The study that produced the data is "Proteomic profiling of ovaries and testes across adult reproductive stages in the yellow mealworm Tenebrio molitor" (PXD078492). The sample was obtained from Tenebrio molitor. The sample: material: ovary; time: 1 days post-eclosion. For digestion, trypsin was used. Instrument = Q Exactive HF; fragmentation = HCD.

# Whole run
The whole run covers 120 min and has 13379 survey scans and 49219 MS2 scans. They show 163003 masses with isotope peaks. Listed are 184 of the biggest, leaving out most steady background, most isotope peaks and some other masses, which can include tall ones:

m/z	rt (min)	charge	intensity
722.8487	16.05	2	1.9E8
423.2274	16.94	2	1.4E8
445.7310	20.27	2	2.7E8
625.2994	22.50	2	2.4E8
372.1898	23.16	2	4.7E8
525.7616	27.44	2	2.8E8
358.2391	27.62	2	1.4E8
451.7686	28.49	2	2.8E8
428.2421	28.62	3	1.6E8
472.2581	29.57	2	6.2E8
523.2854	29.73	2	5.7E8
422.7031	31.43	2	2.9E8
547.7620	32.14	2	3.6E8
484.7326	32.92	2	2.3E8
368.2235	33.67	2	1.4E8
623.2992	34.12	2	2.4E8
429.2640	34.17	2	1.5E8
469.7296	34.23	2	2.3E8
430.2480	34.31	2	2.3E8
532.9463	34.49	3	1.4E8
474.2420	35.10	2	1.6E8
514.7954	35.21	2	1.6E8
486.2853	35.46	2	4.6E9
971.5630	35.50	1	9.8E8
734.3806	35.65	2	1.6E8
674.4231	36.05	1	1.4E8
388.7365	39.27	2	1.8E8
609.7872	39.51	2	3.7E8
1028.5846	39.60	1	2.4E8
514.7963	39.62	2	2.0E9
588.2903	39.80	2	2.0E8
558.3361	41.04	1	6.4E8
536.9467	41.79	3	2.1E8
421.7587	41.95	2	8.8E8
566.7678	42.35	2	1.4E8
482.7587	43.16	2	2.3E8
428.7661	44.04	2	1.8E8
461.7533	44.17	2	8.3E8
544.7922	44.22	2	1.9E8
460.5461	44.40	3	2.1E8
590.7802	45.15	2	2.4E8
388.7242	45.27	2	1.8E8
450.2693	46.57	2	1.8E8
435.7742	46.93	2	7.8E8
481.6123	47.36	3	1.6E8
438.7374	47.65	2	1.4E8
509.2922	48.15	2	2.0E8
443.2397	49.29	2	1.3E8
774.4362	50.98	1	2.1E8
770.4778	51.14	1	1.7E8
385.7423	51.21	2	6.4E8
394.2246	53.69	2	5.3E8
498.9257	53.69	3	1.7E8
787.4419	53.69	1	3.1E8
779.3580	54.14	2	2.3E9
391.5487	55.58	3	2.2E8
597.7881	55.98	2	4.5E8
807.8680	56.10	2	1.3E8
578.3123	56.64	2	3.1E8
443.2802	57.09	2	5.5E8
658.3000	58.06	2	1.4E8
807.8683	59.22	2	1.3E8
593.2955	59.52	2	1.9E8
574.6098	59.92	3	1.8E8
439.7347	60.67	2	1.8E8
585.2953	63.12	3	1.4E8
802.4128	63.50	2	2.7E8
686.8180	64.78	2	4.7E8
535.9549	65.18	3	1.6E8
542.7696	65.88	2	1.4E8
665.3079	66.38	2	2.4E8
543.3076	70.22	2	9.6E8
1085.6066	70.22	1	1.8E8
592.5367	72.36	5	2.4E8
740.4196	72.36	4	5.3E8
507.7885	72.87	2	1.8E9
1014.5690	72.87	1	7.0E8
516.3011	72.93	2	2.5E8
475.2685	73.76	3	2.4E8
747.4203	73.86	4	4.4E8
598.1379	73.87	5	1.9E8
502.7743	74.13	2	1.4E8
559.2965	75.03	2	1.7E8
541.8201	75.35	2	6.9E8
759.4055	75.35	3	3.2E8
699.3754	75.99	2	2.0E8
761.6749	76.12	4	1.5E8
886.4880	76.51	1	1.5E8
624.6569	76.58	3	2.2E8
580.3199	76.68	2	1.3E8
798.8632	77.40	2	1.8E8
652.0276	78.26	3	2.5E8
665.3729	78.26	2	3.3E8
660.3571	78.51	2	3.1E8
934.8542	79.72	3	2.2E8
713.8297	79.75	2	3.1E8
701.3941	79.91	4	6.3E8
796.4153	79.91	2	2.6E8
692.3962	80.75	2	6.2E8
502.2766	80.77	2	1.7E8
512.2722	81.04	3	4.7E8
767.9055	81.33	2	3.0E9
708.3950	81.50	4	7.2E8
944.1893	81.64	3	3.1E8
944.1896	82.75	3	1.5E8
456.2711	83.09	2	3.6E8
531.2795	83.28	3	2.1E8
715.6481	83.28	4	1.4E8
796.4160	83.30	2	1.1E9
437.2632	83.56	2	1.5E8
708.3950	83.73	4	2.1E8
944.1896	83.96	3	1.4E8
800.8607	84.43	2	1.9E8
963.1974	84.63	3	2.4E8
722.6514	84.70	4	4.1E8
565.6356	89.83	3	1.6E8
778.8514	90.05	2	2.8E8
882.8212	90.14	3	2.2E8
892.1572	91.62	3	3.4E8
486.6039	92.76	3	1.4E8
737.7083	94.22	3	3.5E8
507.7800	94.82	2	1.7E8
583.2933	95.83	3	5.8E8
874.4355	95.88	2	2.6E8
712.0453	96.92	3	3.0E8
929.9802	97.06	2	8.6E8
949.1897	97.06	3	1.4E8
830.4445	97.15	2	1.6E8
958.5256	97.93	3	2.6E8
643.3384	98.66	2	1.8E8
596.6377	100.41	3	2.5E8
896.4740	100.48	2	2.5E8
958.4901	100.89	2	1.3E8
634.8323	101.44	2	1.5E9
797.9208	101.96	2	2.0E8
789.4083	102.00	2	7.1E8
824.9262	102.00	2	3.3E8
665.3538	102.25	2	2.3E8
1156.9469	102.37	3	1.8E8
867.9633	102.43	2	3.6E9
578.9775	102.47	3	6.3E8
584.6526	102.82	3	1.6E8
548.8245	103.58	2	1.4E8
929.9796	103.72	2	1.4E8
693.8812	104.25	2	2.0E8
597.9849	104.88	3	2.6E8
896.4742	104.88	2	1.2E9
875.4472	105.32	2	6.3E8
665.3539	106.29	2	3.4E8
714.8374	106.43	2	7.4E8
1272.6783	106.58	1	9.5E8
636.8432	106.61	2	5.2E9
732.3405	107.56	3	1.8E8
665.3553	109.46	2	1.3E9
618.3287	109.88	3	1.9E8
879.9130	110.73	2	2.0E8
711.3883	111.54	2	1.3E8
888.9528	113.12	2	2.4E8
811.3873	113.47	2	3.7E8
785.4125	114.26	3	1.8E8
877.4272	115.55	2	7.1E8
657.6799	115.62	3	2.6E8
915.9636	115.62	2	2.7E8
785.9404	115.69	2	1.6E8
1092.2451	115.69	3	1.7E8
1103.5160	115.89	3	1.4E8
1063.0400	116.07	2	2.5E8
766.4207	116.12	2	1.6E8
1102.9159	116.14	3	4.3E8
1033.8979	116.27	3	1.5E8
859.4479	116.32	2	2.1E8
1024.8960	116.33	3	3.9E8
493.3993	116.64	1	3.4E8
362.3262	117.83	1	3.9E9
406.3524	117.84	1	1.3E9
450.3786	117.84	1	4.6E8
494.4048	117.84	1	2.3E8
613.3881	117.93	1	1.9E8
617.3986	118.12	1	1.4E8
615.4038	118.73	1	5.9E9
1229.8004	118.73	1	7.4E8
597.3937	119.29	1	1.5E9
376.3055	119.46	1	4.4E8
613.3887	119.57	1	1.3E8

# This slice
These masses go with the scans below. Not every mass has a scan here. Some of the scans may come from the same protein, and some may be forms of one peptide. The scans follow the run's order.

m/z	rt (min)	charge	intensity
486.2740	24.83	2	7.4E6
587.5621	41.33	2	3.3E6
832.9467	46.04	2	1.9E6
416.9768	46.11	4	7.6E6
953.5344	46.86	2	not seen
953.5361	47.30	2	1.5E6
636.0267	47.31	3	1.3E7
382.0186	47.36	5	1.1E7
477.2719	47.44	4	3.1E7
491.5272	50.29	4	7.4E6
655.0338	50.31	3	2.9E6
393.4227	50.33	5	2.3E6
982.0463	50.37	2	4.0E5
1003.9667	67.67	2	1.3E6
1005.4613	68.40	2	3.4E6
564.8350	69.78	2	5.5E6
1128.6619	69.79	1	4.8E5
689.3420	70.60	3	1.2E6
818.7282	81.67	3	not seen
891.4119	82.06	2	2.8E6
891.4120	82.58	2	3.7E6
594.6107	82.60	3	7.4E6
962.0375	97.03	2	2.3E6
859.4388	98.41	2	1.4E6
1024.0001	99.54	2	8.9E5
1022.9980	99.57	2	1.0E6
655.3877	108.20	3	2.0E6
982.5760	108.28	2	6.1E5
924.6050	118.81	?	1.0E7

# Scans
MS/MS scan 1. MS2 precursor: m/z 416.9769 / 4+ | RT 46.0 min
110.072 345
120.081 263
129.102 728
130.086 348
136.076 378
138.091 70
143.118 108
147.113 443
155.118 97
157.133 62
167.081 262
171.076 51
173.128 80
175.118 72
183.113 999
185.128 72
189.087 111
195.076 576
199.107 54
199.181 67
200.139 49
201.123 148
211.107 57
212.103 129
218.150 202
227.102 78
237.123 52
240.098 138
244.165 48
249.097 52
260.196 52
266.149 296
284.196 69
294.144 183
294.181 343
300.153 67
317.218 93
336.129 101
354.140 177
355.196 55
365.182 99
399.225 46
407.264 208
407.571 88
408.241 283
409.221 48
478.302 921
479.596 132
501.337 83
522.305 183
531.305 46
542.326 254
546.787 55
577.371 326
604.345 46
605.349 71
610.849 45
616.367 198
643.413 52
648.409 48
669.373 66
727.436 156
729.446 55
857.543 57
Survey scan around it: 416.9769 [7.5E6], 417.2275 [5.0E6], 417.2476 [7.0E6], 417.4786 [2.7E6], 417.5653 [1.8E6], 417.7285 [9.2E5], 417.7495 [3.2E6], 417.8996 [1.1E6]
Annotated peaks:
- H immonium, 110.07
- y1-H2O, 129.10
- y1-NH3, 130.09
- y1, 147.11
- y2-H2O, 200.14
- a2, 201.12
- b2-H2O, 211.11
- y2, 218.15
- ALV internal, 284.20
- IDA internal, 300.15
- y3, 317.22
- SEH-H2O internal, 336.13
- SEH internal, 354.14
- PEK internal, 355.20
- DALV internal, 399.23
- y11+++, 407.57
- y13+++, 479.60
- y5, 501.34
- y10++, 542.33
- y11++, 610.85
- y6, 616.37
- y7, 729.45
- y8, 857.54
Peptide call: EVSEHPEKIDALVAK (prob. 0.99)
Source protein: 12 kDa hemolymph protein d (Q7YWD5)

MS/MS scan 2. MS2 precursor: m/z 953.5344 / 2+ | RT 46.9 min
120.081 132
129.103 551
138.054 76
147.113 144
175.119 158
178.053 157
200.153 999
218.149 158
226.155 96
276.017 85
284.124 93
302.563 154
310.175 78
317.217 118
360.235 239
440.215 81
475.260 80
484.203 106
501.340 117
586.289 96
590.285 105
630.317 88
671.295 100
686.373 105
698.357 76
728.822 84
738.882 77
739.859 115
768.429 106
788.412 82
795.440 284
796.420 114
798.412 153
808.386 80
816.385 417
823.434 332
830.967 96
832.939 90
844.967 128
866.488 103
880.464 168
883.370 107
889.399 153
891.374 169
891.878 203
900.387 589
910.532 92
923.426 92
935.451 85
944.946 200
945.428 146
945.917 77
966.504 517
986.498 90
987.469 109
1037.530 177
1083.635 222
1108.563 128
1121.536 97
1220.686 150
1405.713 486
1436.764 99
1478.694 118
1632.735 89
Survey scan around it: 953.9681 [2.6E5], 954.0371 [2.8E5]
Against scan 1, the neutral mass is about 241.18 Da heavier. Shared peaks include that scan's y1, y2, y3 and y5.
Annotated peaks:
- y1-H2O, 129.10
- y1, 147.11
- y2, 218.15
- y3, 317.22
- y5, 501.34
- b6, 686.37
- b13++, 738.88
- y14++, 768.43
- b14++, 795.44
- b7, 823.43
- y15++, 832.94
- b15++, 844.97
- y10, 1083.64
- y11, 1220.69
- b12, 1405.71
- y13, 1436.76
Peptide call: LKEVSEHPEKIDALVAK (prob. 0.99)
Source protein: 12 kDa hemolymph protein d (Q7YWD5)

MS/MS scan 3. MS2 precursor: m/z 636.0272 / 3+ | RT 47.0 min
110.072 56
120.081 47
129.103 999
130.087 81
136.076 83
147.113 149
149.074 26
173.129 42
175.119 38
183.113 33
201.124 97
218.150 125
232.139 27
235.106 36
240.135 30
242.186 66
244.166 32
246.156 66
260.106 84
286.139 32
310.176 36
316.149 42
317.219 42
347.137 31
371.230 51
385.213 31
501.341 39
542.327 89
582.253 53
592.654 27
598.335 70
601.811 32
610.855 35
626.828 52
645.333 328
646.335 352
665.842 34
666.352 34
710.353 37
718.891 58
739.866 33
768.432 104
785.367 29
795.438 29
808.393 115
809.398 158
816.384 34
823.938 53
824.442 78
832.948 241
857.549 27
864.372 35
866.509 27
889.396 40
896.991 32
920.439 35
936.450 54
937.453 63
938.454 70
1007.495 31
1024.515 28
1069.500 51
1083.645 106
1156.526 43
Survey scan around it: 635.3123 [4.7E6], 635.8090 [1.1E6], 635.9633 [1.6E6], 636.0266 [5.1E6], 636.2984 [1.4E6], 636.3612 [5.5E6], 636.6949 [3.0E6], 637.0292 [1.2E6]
Same neutral mass as scan 2, in a different charge state and at about the same time. Recurring here: that scan's b14++, y1, y2, y3, y5, y10, y14++ and y15++.
Annotated peaks:
- H immonium, 110.07
- y1-H2O, 129.10
- y1-NH3, 130.09
- y1, 147.11
- y2-NH3, 201.12
- y2, 218.15
- b2, 242.19
- EVS internal, 316.15
- y3, 317.22
- b3, 371.23
- y5, 501.34
- y10++, 542.33
- y16+++, 598.34
- y11++, 610.86
- y13++, 718.89
- y14++, 768.43
- b14++, 795.44
- y15-H2O++, 823.94
- y15-NH3++, 824.44
- y15++, 832.95
- y8, 857.55
- y16++, 896.99
- y10, 1083.65
Peptide call: LKEVSEHPEKIDALVAK (prob. 0.99)
Source protein: 12 kDa hemolymph protein d (Q7YWD5)

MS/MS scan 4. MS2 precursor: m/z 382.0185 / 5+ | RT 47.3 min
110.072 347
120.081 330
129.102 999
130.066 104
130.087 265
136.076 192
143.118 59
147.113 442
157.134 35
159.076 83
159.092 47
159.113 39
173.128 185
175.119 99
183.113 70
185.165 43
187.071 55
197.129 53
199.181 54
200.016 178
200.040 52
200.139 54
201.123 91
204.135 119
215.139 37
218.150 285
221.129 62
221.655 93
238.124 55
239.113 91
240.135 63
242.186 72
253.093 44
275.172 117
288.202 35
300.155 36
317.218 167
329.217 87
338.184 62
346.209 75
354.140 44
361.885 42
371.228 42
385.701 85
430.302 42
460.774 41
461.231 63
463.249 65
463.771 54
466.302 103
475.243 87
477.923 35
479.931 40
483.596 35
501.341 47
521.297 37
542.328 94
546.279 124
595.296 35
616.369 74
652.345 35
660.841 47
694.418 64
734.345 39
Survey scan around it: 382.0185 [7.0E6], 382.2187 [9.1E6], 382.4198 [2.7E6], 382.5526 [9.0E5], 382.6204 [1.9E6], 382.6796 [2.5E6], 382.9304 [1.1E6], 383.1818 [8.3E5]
The same neutral mass as scan 2, in a different charge state and at about the same time. Shared peaks include that scan's y1, y2, y3 and y5.
Annotated peaks:
- H immonium, 110.07
- y1-H2O, 129.10
- y1-NH3, 130.09
- y1, 147.11
- y3++, 159.11
- y2-H2O, 200.14
- y2-NH3, 201.12
- y2, 218.15
- b2, 242.19
- IDA internal, 300.16
- y3, 317.22
- SEH internal, 354.14
- y10+++, 361.89
- b3, 371.23
- y4, 430.30
- y5, 501.34
- y10++, 542.33
- y6, 616.37
Peptide call: LKEVSEHPEKIDALVAK (prob. 0.99)
Source protein: 12 kDa hemolymph protein d (Q7YWD5)

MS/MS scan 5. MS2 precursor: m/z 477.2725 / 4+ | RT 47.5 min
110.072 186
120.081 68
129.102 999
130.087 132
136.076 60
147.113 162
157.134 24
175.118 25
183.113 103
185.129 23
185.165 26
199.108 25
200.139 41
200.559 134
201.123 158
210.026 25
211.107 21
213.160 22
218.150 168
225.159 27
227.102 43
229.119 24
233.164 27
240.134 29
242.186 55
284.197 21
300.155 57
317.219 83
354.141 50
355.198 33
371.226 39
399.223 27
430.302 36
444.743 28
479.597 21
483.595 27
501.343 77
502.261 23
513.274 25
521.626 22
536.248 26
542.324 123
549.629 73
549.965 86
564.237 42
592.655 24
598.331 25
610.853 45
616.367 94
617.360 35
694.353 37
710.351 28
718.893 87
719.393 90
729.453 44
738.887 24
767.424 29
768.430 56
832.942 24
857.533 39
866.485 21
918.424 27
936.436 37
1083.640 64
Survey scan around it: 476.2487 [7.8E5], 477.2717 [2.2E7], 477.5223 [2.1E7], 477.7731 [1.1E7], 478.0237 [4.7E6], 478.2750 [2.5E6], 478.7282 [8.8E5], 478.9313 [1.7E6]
Same neutral mass as scan 3, in a different charge state and at about the same time. Shared peaks include scan 3's y5, y10, y10++, y11++, y13++, y14++, y15++ and y16+++.
Annotated peaks:
- H immonium, 110.07
- y1-H2O, 129.10
- y1-NH3, 130.09
- y1, 147.11
- AL-CO internal, 157.13
- AL internal, 185.13
- LV-CO internal, 185.17
- PE-CO internal, 199.11
- y2-H2O, 200.14
- y2-NH3, 201.12
- EV-H2O internal, 211.11
- LV internal, 213.16
- y2, 218.15
- b2-NH3, 225.16
- PE internal, 227.10
- EV internal, 229.12
- b2, 242.19
- ALV internal, 284.20
- IDA internal, 300.16
- y3, 317.22
- SEH internal, 354.14
- PEK internal, 355.20
- b3, 371.23
- DALV internal, 399.22
- y4, 430.30
- y13+++, 479.60
- y5, 501.34
- y10++, 542.32
- y16+++, 598.33
- y11++, 610.85
- y6, 616.37
- y13++, 718.89
- y13++ iso1, 719.39
- y7, 729.45
- b13++, 738.89
- y14++, 768.43
- y15++, 832.94
- y10, 1083.64
Peptide call: LKEVSEHPEKIDALVAK (prob. 0.99)
Source protein: 12 kDa hemolymph protein d (Q7YWD5)

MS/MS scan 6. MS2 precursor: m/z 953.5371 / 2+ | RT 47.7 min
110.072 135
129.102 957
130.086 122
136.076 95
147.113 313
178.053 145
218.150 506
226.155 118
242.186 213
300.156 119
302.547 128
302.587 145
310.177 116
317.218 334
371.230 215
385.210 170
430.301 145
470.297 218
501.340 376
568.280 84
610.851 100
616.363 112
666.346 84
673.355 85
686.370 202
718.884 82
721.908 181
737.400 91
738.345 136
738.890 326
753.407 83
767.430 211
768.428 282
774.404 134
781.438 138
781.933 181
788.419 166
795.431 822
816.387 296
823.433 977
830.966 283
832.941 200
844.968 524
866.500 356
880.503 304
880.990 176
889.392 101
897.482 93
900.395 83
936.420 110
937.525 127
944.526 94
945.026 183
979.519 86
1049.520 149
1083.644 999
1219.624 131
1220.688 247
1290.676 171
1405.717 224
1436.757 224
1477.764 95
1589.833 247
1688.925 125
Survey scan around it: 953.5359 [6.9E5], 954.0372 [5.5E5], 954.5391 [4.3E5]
Same neutral mass as scan 3, at another charge. The peaks in common include that scan's y2, y3, y5, y10, y11++, y13++, y14++ and y15++.
Annotated peaks:
- H immonium, 110.07
- y1-H2O, 129.10
- y1-NH3, 130.09
- y1, 147.11
- y2, 218.15
- b2, 242.19
- IDA internal, 300.16
- y3, 317.22
- b3, 371.23
- y4, 430.30
- b4, 470.30
- y5, 501.34
- y11++, 610.85
- y6, 616.36
- b6, 686.37
- y13++, 718.88
- b13++, 738.89
- y14++, 768.43
- b14++, 795.43
- b7, 823.43
- y15++, 832.94
- b15++, 844.97
- precursor-H2O++, 944.53
- precursor-NH3++, 945.03
- b9, 1049.52
- y10, 1083.64
- y11, 1220.69
- b12, 1405.72
- y13, 1436.76
- b14, 1589.83
- b15, 1688.93
Peptide call: LKEVSEHPEKIDALVAK (prob. 0.99)
Source protein: 12 kDa hemolymph protein d (Q7YWD5)

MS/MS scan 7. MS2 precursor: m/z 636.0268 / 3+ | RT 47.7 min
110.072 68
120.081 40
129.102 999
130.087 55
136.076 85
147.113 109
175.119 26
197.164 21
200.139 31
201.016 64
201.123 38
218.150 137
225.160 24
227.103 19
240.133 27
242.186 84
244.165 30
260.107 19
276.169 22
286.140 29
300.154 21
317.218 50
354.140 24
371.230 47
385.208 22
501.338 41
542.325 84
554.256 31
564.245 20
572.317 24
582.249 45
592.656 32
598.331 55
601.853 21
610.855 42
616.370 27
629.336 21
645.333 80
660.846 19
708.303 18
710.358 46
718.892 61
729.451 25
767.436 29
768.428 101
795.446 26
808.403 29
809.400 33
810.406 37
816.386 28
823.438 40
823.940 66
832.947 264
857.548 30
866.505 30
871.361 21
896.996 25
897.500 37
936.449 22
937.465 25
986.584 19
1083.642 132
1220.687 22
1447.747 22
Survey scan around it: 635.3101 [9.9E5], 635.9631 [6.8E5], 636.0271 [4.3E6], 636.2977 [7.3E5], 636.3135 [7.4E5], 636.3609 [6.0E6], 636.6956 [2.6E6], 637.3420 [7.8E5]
Same neutral mass as scan 6, at another charge and at about the same time. Shared peaks include scan 6's y3, y5, y6, y10, y11++, y13++, y14++ and y15++.
Annotated peaks:
- H immonium, 110.07
- y1-H2O, 129.10
- y1-NH3, 130.09
- y1, 147.11
- y2-H2O, 200.14
- y2-NH3, 201.12
- y2, 218.15
- b2-NH3, 225.16
- PE internal, 227.10
- b2, 242.19
- IDA internal, 300.15
- y3, 317.22
- SEH internal, 354.14
- b3, 371.23
- y5, 501.34
- y10++, 542.33
- y16+++, 598.33
- y11-H2O++, 601.85
- y11++, 610.86
- y6, 616.37
- y13++, 718.89
- y7, 729.45
- y14++, 768.43
- b7, 823.44
- y15-H2O++, 823.94
- y15++, 832.95
- y8, 857.55
- y16++, 897.00
- y16++ iso1, 897.50
- y9, 986.58
- y10, 1083.64
Peptide call: LKEVSEHPEKIDALVAK (prob. 0.99)
Source protein: 12 kDa hemolymph protein d (Q7YWD5)

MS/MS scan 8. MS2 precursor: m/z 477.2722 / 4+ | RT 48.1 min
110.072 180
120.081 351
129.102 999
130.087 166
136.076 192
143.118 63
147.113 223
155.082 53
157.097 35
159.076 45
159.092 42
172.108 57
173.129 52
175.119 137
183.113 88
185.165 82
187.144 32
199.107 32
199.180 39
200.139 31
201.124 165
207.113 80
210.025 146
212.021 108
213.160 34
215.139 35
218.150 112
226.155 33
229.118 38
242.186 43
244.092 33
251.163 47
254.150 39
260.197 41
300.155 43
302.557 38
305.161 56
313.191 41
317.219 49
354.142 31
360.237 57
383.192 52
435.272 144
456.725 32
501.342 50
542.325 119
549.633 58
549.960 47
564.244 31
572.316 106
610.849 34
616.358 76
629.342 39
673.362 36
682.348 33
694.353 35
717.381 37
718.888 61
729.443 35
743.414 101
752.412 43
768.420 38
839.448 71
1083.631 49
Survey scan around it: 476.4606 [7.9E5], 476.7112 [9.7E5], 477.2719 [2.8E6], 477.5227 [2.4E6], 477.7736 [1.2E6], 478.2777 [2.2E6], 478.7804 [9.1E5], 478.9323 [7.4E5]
Same neutral mass as scan 6, in a different charge state and at about the same time. Shared peaks include scan 6's y2, y3, y5, y6, y10, y11++, y13++ and y14++.
Annotated peaks:
- H immonium, 110.07
- y1-H2O, 129.10
- y1-NH3, 130.09
- y1, 147.11
- y2-H2O, 200.14
- y2-NH3, 201.12
- y2, 218.15
- b2, 242.19
- IDA internal, 300.16
- y3, 317.22
- SEH internal, 354.14
- y5, 501.34
- y10++, 542.33
- y11++, 610.85
- y6, 616.36
- b12-H2O++, 694.35
- y13++, 718.89
- y7, 729.44
- y14++, 768.42
- y10, 1083.63
Peptide call: LKEVSEHPEKIDALVAK (prob. 0.99)
Source protein: 12 kDa hemolymph protein d (Q7YWD5)

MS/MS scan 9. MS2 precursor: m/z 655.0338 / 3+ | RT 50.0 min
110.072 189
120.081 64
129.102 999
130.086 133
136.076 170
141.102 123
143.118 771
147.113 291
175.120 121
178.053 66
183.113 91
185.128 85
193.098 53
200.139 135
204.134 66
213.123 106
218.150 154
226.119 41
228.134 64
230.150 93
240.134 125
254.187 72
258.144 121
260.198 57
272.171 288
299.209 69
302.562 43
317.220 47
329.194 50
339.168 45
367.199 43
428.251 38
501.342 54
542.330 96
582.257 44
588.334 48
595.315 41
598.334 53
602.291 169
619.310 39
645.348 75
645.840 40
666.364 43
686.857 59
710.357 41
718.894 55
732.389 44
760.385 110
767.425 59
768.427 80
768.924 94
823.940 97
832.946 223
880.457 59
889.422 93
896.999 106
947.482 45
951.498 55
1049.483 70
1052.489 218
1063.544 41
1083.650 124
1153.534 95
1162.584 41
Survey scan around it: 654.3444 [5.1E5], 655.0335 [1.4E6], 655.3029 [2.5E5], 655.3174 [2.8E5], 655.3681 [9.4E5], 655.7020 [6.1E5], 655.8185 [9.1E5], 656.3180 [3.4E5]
Compared with scan 5, the neutral mass is about 57.02 Da heavier. Recurring here: that scan's y3, y5, y10, y10++, y13++, y14++, y15++ and y16+++. Shifted by that mass: that scan's b2 to 299.21, b3 to 428.25.
Annotated peaks:
- H immonium, 110.07
- y1-H2O, 129.10
- y1-NH3, 130.09
- b2-H2O++, 141.10
- a1, 143.12
- y1, 147.11
- y2-H2O, 200.14
- y2, 218.15
- b2, 299.21
- y3, 317.22
- b3, 428.25
- y5, 501.34
- y10++, 542.33
- y16+++, 598.33
- y12-H2O++, 666.36
- y13++, 718.89
- y14++, 768.43
- y14++ iso1, 768.92
- b14++, 823.94
- y15++, 832.95
- b7, 880.46
- y16++, 897.00
- y10, 1083.65
Peptide call: (+57.02)-LKEVSEHPEKIDALVAK (prob. 0.85)
Source protein: 12 kDa hemolymph protein d (Q7YWD5)

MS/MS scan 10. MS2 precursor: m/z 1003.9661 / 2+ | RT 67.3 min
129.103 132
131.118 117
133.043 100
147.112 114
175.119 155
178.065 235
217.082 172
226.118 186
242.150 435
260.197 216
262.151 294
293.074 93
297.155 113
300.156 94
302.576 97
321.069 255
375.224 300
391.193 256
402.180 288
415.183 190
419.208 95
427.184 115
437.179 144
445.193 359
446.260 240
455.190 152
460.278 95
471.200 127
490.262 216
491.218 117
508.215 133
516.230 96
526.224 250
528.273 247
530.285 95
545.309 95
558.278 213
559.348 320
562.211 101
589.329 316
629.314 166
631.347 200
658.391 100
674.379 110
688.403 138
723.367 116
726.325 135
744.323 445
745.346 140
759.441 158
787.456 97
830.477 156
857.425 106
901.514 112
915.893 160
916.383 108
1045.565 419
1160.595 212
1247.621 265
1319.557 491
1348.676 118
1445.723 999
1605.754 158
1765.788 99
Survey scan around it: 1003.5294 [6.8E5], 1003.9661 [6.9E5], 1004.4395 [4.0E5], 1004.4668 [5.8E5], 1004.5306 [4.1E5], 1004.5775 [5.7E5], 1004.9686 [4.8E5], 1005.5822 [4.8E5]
Annotated peaks:
- C(cam) immonium, 133.04
- y1, 175.12
- SE internal, 217.08
- b2, 242.15
- C(+57.02)C(+57.02)-CO internal, 293.07
- C(+57.02)C(+57.02) internal, 321.07
- y3, 391.19
- b3, 402.18
- y4, 490.26
- b4, 562.21
- y5, 589.33
- y6, 688.40
- y15++, 723.37
- y7, 759.44
- y8, 830.48
- y9, 901.51
- y11, 1045.57
- y12, 1160.60
- y13, 1247.62
- b13, 1319.56
- y14, 1348.68
- y15, 1445.72
- y16, 1605.75
- y17, 1765.79
Peptide call: LQC(+57.02)C(+57.02)PTSDGSAAAVVVSER (prob. 0.99)
Source protein: Sterol carrier protein 2 (GEV33_001296, A0A8J6LGX4)

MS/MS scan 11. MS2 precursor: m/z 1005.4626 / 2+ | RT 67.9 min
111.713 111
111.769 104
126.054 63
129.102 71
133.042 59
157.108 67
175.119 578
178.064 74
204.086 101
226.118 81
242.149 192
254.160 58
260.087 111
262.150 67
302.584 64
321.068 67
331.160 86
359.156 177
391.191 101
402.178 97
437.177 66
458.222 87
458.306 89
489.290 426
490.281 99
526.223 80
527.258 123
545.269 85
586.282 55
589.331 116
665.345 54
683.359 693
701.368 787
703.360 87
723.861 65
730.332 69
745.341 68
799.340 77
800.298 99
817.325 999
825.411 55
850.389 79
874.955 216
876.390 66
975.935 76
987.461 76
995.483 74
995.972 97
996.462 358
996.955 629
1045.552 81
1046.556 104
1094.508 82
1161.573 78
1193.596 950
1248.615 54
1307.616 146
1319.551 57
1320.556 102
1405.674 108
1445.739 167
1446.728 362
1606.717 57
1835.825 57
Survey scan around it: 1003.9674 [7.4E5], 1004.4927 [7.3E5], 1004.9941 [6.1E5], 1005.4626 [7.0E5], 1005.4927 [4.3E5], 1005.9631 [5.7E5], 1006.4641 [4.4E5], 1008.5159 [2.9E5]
Annotated peaks:
- C(cam) immonium, 133.04
- y1-H2O, 157.11
- y1, 175.12
- b2, 242.15
- y3, 391.19
- b3, 402.18
- y5, 589.33
- y11, 1045.55
- y11 iso1, 1046.56
- b13, 1319.55
- b13 iso1, 1320.56
- y15, 1445.74
Peptide call: LQC(+57.02)C(+57.02)PTSDGSAAAVVVSER as its M+3 isotope (prob. 0.55); RPSSNC(+57.02)DPYSVC(+57.02)EALVR (prob. 0.15)
Another sequence also explains some of the peaks.
Source protein: Sterol carrier protein 2 (GEV33_001296, A0A8J6LGX4), if the peptide is right

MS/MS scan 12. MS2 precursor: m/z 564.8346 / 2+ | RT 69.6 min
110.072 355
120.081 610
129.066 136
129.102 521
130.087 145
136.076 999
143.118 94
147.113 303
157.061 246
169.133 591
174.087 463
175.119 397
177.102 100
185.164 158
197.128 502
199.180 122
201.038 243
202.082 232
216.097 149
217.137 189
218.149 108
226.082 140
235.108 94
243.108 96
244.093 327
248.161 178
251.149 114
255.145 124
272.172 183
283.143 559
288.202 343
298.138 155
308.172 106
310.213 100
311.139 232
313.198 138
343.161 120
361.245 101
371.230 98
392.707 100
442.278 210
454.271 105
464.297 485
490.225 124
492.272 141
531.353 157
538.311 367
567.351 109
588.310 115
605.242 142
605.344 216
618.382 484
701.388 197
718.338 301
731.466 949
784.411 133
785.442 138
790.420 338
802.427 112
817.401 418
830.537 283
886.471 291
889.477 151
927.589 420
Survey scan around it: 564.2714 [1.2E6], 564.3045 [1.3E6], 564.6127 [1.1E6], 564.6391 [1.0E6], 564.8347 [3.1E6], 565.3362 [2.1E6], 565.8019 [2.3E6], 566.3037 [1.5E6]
Annotated peaks:
- y1-H2O, 129.10
- y1-NH3, 130.09
- y1, 147.11
- a2, 174.09
- b2, 202.08
- y2, 248.16
- PVI internal, 310.21
- y3, 361.25
- ISGI internal, 371.23
- y9++, 464.30
- y5, 531.35
- PVISGI internal, 567.35
- y6, 618.38
- y7, 731.47
- y8, 830.54
- y9, 927.59
Peptide call: NSPVISGILTK (prob. 0.99)
Source protein: Sterol carrier protein 2 (GEV33_001296, A0A8J6LGX4)

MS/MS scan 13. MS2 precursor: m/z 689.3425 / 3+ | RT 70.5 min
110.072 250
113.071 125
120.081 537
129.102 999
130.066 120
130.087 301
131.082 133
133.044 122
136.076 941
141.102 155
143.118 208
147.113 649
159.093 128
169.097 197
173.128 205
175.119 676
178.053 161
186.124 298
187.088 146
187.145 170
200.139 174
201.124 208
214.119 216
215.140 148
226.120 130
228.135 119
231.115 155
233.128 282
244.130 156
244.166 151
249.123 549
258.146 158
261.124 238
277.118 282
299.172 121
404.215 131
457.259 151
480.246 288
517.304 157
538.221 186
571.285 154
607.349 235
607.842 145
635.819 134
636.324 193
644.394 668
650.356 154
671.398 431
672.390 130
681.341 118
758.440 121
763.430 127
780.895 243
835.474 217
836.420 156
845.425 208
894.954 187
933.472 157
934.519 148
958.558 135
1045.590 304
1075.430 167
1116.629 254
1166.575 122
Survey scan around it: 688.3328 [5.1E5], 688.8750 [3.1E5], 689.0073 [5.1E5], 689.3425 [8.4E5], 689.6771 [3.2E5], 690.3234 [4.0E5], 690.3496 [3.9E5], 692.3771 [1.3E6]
Annotated peaks:
- H immonium, 110.07
- F immonium, 120.08
- y1-H2O, 129.10
- y2-NH3++, 130.07
- y1-NH3, 130.09
- C(cam) immonium, 133.04
- y1, 147.11
- AVG internal, 228.14
- a2, 249.12
- y2-H2O, 258.15
- b2, 277.12
- y4, 480.25
- y11-H2O++, 635.82
- y11-H2O++ iso1, 636.32
- y6, 650.36
- y7, 763.43
- y14++, 780.90
- y15-H2O++, 836.42
- y15++, 845.43
- y16++, 894.95
Peptide call: EFVESGKHEC(+57.02)VLAVGFEK as its M+1 isotope (prob. 0.90)
Source protein: Sterol carrier protein 2 (GEV33_001296, A0A8J6LGX4)

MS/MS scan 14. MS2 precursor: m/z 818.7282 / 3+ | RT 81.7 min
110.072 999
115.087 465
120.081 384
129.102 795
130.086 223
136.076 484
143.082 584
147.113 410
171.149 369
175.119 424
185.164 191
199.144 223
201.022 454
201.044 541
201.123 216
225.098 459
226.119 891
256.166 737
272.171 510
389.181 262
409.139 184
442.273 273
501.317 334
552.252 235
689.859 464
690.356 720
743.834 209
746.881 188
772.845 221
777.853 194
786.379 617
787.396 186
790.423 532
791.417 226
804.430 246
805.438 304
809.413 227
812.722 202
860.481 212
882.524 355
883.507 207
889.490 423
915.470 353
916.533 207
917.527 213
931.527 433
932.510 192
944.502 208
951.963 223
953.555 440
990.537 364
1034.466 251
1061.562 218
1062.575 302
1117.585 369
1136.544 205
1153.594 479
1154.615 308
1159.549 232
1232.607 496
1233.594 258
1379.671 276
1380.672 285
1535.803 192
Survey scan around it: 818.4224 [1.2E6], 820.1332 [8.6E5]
Annotated peaks:
- H immonium, 110.07
- F immonium, 120.08
- y1-H2O, 129.10
- y1-NH3, 130.09
- Y immonium, 136.08
- y1, 147.11
- b2, 225.10
- b5, 552.25
- precursor-H2O+++, 812.72
- y15++, 951.96
Peptide call: HSVNNPYSQFREEYSLDQIK (prob. 0.60)
Source protein: Sterol carrier protein 2 (GEV33_001296, A0A8J6LGX4), if the peptide is right

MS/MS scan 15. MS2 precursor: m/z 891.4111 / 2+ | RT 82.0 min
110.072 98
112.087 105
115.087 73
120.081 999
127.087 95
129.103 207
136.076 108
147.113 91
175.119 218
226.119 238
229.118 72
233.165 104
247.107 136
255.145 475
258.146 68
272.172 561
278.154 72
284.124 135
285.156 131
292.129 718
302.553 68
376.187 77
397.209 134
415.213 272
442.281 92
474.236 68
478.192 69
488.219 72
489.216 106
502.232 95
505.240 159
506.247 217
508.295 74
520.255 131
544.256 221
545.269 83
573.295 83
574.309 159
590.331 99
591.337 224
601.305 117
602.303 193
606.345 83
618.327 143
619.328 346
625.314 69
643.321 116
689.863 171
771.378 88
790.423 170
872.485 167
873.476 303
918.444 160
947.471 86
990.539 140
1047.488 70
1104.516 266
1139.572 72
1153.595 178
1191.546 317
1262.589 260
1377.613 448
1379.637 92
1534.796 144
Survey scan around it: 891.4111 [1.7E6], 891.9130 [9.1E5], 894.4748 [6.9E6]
Annotated peaks:
- H immonium, 110.07
- F immonium, 120.08
- y1-H2O, 129.10
- y1, 147.11
- y2, 278.15
- b3, 292.13
- FID internal, 376.19
- y3, 415.21
- b5-H2O, 502.23
- y4, 544.26
- y5-H2O, 625.31
- y5, 643.32
- y6, 771.38
- y7, 918.44
- y8, 1047.49
- y9, 1104.52
- y10, 1191.55
- y11, 1262.59
- y12, 1377.61
Peptide call: SGFIDASGEFQVEHMK (prob. 0.99)
Source protein: 12 kDa hemolymph protein d (Q7YWD5)

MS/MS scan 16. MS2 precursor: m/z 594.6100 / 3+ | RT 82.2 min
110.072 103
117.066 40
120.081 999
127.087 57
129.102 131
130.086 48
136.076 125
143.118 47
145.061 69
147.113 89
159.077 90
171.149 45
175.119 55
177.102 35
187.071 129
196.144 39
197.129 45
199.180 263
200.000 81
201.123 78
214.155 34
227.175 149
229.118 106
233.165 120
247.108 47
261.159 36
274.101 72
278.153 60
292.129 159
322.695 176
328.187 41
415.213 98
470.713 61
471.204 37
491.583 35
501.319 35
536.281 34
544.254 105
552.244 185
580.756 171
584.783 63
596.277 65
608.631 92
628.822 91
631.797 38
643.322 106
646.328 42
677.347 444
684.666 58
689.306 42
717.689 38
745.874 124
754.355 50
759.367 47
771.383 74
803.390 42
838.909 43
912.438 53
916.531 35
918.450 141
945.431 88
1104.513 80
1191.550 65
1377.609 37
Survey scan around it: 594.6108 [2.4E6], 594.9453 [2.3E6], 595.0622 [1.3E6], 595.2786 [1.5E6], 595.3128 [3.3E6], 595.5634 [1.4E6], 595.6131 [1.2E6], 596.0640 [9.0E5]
The same neutral mass as scan 15, in a different charge state and at about the same time. Recurring here: that scan's y3, y4, y5, y6, y7, y9, y10 and y12.
Annotated peaks:
- H immonium, 110.07
- a2, 117.07
- F immonium, 120.08
- y1-H2O, 129.10
- y1-NH3, 130.09
- b2, 145.06
- y1, 147.11
- DAS internal, 274.10
- y2, 278.15
- b3, 292.13
- y3, 415.21
- y4, 544.25
- y10++, 596.28
- y11++, 631.80
- y5, 643.32
- y12++, 689.31
- y6-NH3, 754.36
- y6, 771.38
- y7, 918.45
- y9, 1104.51
- y10, 1191.55
- y12, 1377.61
Peptide call: SGFIDASGEFQVEHMK (prob. 0.99)
Source protein: 12 kDa hemolymph protein d (Q7YWD5)

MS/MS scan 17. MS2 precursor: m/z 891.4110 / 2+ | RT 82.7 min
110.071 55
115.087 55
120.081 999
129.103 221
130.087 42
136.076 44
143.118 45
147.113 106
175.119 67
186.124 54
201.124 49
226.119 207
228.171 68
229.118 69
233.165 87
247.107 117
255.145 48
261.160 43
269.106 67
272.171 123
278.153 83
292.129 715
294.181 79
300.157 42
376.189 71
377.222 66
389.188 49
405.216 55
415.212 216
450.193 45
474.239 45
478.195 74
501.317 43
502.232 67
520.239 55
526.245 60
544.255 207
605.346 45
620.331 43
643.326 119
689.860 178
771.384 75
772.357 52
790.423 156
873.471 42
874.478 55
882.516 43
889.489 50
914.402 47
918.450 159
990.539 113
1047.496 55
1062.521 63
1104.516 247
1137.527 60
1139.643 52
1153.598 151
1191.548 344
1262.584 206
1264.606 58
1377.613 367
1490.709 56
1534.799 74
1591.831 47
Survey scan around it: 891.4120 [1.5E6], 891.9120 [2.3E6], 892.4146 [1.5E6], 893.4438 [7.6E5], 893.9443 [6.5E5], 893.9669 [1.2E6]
The same precursor as scan 15. Shared peaks include that scan's y5, y6, y7, y8, y9, y10, y11 and y12.
Annotated peaks:
- H immonium, 110.07
- F immonium, 120.08
- y1-H2O, 129.10
- y1-NH3, 130.09
- y1, 147.11
- ID-CO internal, 201.12
- ID internal, 229.12
- FI-CO internal, 233.17
- FI internal, 261.16
- HM internal, 269.11
- y2, 278.15
- b3, 292.13
- IDA internal, 300.16
- FID internal, 376.19
- a4, 377.22
- b4, 405.22
- y3, 415.21
- b5-H2O, 502.23
- b5, 520.24
- y4-H2O, 526.25
- y4, 544.26
- y5, 643.33
- y6, 771.38
- y7, 918.45
- y8, 1047.50
- y9, 1104.52
- y10, 1191.55
- y11, 1262.58
- y12, 1377.61
- y13, 1490.71
Peptide call: SGFIDASGEFQVEHMK (prob. 0.99)
Source protein: 12 kDa hemolymph protein d (Q7YWD5)

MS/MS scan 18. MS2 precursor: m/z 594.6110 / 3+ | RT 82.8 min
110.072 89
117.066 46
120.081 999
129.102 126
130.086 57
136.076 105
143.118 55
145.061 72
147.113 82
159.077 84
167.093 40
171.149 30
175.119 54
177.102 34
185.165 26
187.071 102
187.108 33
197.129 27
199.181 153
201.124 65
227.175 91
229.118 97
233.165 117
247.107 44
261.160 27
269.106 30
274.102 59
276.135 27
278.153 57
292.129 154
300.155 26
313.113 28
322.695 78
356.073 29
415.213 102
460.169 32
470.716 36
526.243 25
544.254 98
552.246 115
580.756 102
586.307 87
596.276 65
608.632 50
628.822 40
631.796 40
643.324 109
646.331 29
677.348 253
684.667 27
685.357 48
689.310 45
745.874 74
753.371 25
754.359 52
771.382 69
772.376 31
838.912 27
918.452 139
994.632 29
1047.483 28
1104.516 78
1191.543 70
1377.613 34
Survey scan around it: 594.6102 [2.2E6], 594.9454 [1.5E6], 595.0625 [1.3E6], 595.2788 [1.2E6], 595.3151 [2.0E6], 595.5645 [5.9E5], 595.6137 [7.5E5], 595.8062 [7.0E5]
The same precursor as scan 16. Shared peaks include scan 16's y6, y7, y9, y10, y10++, y11++, y12 and y12++.
Annotated peaks:
- H immonium, 110.07
- a2, 117.07
- F immonium, 120.08
- y1-H2O, 129.10
- y1-NH3, 130.09
- b2, 145.06
- y1, 147.11
- AS internal, 159.08
- DA internal, 187.07
- ID-CO internal, 201.12
- ID internal, 229.12
- FI-CO internal, 233.17
- FI internal, 261.16
- HM internal, 269.11
- DAS internal, 274.10
- FQ internal, 276.14
- y2, 278.15
- b3, 292.13
- IDA internal, 300.16
- y3, 415.21
- y4-H2O, 526.24
- y4, 544.25
- y10++, 596.28
- y11++, 631.80
- y5, 643.32
- y12++, 689.31
- y6-H2O, 753.37
- y6-NH3, 754.36
- y6, 771.38
- y7, 918.45
- y9, 1104.52
- y10, 1191.54
- y12, 1377.61
Peptide call: SGFIDASGEFQVEHMK (prob. 0.99)
Source protein: 12 kDa hemolymph protein d (Q7YWD5)

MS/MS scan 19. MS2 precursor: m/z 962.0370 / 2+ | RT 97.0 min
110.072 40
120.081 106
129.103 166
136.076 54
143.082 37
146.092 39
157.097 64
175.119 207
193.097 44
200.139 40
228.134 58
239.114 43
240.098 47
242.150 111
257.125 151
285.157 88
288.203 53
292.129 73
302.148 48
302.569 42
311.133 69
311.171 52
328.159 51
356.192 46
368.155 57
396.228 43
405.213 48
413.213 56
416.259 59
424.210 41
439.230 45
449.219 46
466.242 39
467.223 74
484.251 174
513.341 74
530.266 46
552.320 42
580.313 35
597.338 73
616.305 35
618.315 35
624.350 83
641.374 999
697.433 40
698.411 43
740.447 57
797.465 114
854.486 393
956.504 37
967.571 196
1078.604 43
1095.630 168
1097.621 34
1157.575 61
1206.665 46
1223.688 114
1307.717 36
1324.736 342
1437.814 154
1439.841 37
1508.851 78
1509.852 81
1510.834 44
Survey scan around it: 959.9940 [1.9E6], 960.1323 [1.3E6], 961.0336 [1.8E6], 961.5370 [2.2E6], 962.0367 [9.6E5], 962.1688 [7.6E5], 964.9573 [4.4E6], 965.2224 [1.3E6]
Annotated peaks:
- H immonium, 110.07
- y1-H2O, 129.10
- a3, 285.16
- y3, 413.21
- y4-H2O, 466.24
- y4-NH3, 467.22
- y4, 484.25
- y5-NH3, 580.31
- y5, 597.34
- b12-NH3, 1307.72
- b12, 1324.74
- b13, 1437.81
- b14, 1508.85
- b14 iso1, 1509.85
Peptide call: NTPSIVLSRREALAHEK as its M+2 isotope (prob. 0.60)
Source protein: Sterol carrier protein 2 (GEV33_001296, A0A8J6LGX4), if the peptide is right

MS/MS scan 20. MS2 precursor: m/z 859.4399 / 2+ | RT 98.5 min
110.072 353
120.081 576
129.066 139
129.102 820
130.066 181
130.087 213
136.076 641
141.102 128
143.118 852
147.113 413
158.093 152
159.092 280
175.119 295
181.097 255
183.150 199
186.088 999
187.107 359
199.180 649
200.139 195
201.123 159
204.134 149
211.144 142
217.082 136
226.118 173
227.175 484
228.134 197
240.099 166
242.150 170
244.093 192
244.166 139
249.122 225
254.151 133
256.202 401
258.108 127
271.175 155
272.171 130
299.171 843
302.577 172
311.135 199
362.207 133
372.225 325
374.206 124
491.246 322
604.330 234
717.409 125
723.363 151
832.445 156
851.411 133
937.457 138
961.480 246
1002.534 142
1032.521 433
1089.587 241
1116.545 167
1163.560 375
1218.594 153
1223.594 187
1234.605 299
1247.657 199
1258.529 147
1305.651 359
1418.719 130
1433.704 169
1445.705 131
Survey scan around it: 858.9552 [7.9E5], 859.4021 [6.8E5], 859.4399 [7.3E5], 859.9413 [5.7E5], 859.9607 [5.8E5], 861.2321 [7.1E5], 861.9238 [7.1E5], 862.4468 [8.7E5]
Annotated peaks:
- y1-H2O, 129.10
- y1-NH3, 130.09
- y1, 147.11
- a2, 199.18
- b2, 227.18
- y7, 832.45
- y8, 961.48
- y9, 1032.52
- y10, 1163.56
- y11, 1234.61
Peptide call: LLEQAMAEENSLLEK (prob. 0.99)
Source protein: Sterol carrier protein 2 (GEV33_001296, A0A8J6LGX4)

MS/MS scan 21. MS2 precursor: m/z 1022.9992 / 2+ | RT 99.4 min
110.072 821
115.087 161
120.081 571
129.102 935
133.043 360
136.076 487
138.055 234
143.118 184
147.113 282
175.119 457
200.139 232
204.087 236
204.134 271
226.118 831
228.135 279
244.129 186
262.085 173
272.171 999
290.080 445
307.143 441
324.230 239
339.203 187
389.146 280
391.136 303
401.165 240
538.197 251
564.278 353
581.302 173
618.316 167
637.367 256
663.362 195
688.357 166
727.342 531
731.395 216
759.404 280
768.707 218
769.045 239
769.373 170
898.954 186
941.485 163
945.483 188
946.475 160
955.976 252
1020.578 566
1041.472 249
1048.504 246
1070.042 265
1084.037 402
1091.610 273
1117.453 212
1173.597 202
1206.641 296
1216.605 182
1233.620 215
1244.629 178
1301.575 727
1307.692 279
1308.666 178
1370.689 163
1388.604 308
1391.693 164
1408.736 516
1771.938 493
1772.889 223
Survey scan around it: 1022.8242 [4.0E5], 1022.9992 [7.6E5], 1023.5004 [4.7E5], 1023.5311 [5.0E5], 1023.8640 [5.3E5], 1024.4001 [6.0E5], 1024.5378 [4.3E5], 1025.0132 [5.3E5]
Annotated peaks:
- F immonium, 120.08
- y1-H2O, 129.10
- C(cam) immonium, 133.04
- y1, 147.11
- b4, 538.20
- y7, 663.36
- y17++, 898.95
- y10, 1020.58
- y11, 1091.61
- y12, 1206.64
- y13, 1307.69
- y14-NH3, 1391.69
- y14, 1408.74
Peptide call: FTC(+57.02)EVTTDAPLFSTAAVSK (prob. 0.99)
Source protein: Uncharacterized protein (GEV33_014046, A0A8J6L5K7)

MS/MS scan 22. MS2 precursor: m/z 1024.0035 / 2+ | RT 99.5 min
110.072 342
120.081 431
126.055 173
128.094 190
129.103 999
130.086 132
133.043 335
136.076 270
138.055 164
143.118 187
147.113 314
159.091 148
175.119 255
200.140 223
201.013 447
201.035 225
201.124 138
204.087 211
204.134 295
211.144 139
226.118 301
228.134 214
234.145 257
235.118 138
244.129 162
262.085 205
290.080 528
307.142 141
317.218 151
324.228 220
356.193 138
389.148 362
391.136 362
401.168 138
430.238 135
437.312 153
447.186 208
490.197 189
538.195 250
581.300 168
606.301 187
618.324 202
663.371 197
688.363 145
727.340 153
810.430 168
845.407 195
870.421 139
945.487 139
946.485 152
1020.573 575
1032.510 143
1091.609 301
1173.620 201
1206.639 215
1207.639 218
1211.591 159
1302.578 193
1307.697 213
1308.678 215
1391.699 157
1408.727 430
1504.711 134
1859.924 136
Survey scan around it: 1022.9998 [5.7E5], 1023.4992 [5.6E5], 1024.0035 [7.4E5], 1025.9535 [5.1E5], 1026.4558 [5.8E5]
Annotated peaks:
- F immonium, 120.08
- y1-H2O, 129.10
- y1-NH3, 130.09
- C(cam) immonium, 133.04
- y1, 147.11
- TAA-H2O internal, 226.12
- y2, 234.15
- TAA internal, 244.13
- C(+57.02)EV internal, 389.15
- TC(+57.02)EV internal, 490.20
- b4, 538.20
- y7, 663.37
- y8, 810.43
- y10, 1020.57
- y11, 1091.61
- y12, 1206.64
- y12 iso1, 1207.64
- y13, 1307.70
- y14-NH3, 1391.70
- y14, 1408.73
Peptide call: FTC(+57.02)EVTTDAPLFSTAAVSK as its M+2 isotope (prob. 0.99)
Source protein: Uncharacterized protein (GEV33_014046, A0A8J6L5K7)

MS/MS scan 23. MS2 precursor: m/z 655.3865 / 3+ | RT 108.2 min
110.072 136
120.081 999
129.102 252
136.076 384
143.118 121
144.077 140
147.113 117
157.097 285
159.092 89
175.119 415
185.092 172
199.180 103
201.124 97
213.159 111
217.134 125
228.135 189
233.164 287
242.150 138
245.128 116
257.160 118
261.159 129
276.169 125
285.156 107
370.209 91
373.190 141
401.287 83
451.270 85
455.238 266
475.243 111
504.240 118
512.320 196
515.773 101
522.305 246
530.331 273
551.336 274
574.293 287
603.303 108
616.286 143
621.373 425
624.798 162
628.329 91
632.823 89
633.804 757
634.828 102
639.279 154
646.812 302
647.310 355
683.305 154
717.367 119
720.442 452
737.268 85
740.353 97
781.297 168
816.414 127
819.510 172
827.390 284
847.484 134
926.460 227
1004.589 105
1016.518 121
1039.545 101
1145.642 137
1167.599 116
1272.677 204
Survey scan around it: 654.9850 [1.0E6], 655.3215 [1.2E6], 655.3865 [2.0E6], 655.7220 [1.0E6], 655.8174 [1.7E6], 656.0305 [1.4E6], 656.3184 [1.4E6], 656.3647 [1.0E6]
Annotated peaks:
- H immonium, 110.07
- Y immonium, 136.08
- y1, 175.12
- GLG internal, 228.14
- NLG internal, 285.16
- y3, 451.27
- y4, 522.31
- y5, 621.37
- y6, 720.44
- y7, 819.51
- b8, 847.48
- y10, 1004.59
- b12, 1145.64
Peptide call: LALQHNLGLGGAVVVALYR (prob. 0.90)
Source protein: Sterol carrier protein 2 (GEV33_001296, A0A8J6LGX4)
Probably co-isolated: SPFTDFTGAIVSHQWGGR/3 at m/z 654.99, with b2 185.09, y4 475.24, y5 603.30, y7 827.39, y8 926.46, y9 1039.55, y11 1167.60

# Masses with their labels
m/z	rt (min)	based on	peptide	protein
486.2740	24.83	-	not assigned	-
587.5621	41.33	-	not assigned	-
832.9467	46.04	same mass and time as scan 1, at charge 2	EVSEHPEKIDALVAK	12 kDa hemolymph protein d (Q7YWD5)
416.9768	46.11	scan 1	EVSEHPEKIDALVAK	12 kDa hemolymph protein d (Q7YWD5)
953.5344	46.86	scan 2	LKEVSEHPEKIDALVAK	12 kDa hemolymph protein d (Q7YWD5)
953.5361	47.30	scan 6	LKEVSEHPEKIDALVAK	12 kDa hemolymph protein d (Q7YWD5)
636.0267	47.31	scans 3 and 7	LKEVSEHPEKIDALVAK	12 kDa hemolymph protein d (Q7YWD5)
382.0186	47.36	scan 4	LKEVSEHPEKIDALVAK	12 kDa hemolymph protein d (Q7YWD5)
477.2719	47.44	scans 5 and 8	LKEVSEHPEKIDALVAK	12 kDa hemolymph protein d (Q7YWD5)
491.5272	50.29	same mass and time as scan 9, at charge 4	(+57.02)-LKEVSEHPEKIDALVAK	12 kDa hemolymph protein d (Q7YWD5)
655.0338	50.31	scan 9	(+57.02)-LKEVSEHPEKIDALVAK	12 kDa hemolymph protein d (Q7YWD5)
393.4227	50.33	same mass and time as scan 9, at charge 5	(+57.02)-LKEVSEHPEKIDALVAK	12 kDa hemolymph protein d (Q7YWD5)
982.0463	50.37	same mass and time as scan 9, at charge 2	(+57.02)-LKEVSEHPEKIDALVAK	12 kDa hemolymph protein d (Q7YWD5)
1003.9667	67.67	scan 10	LQC(+57.02)C(+57.02)PTSDGSAAAVVVSER	Sterol carrier protein 2 (A0A8J6LGX4)
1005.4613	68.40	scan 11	LQC(+57.02)C(+57.02)PTSDGSAAAVVVSER as its M+3 isotope (uncertain)	Sterol carrier protein 2 (A0A8J6LGX4), if the peptide is right
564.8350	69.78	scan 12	NSPVISGILTK	Sterol carrier protein 2 (A0A8J6LGX4)
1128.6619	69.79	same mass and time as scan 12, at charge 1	NSPVISGILTK	Sterol carrier protein 2 (A0A8J6LGX4)
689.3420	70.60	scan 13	EFVESGKHEC(+57.02)VLAVGFEK as its M+1 isotope	Sterol carrier protein 2 (A0A8J6LGX4)
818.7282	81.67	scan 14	HSVNNPYSQFREEYSLDQIK (uncertain)	Sterol carrier protein 2 (A0A8J6LGX4), if the peptide is right
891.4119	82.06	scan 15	SGFIDASGEFQVEHMK	12 kDa hemolymph protein d (Q7YWD5)
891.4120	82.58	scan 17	SGFIDASGEFQVEHMK	12 kDa hemolymph protein d (Q7YWD5)
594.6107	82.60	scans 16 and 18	SGFIDASGEFQVEHMK	12 kDa hemolymph protein d (Q7YWD5)
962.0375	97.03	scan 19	NTPSIVLSRREALAHEK as its M+2 isotope (uncertain)	Sterol carrier protein 2 (A0A8J6LGX4), if the peptide is right
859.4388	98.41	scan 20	LLEQAMAEENSLLEK	Sterol carrier protein 2 (A0A8J6LGX4)
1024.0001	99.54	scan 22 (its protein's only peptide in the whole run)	FTC(+57.02)EVTTDAPLFSTAAVSK as its M+2 isotope	Uncharacterized protein (A0A8J6L5K7) (rests on one peptide)
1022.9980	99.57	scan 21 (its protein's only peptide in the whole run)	FTC(+57.02)EVTTDAPLFSTAAVSK	Uncharacterized protein (A0A8J6L5K7) (rests on one peptide)
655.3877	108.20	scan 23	LALQHNLGLGGAVVVALYR	Sterol carrier protein 2 (A0A8J6LGX4)
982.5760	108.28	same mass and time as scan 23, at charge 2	LALQHNLGLGGAVVVALYR	Sterol carrier protein 2 (A0A8J6LGX4)
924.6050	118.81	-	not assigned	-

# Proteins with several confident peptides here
- Scans 1, 2, 3, 4, 5, 6, 7, 8, 9, 15, 16, 17 and 18: 3 peptides of 12 kDa hemolymph protein d (Q7YWD5). These scans cover residues 68-83 and 86-102 of its 126 residues.
- Scans 10, 12, 13, 20 and 23: 5 peptides of Sterol carrier protein 2 (GEV33_001296, A0A8J6LGX4). These scans cover residues 25-42, 130-159, 305-323 and 356-370 of its 1310 residues. Scans 11, 14 and 19 may belong here too.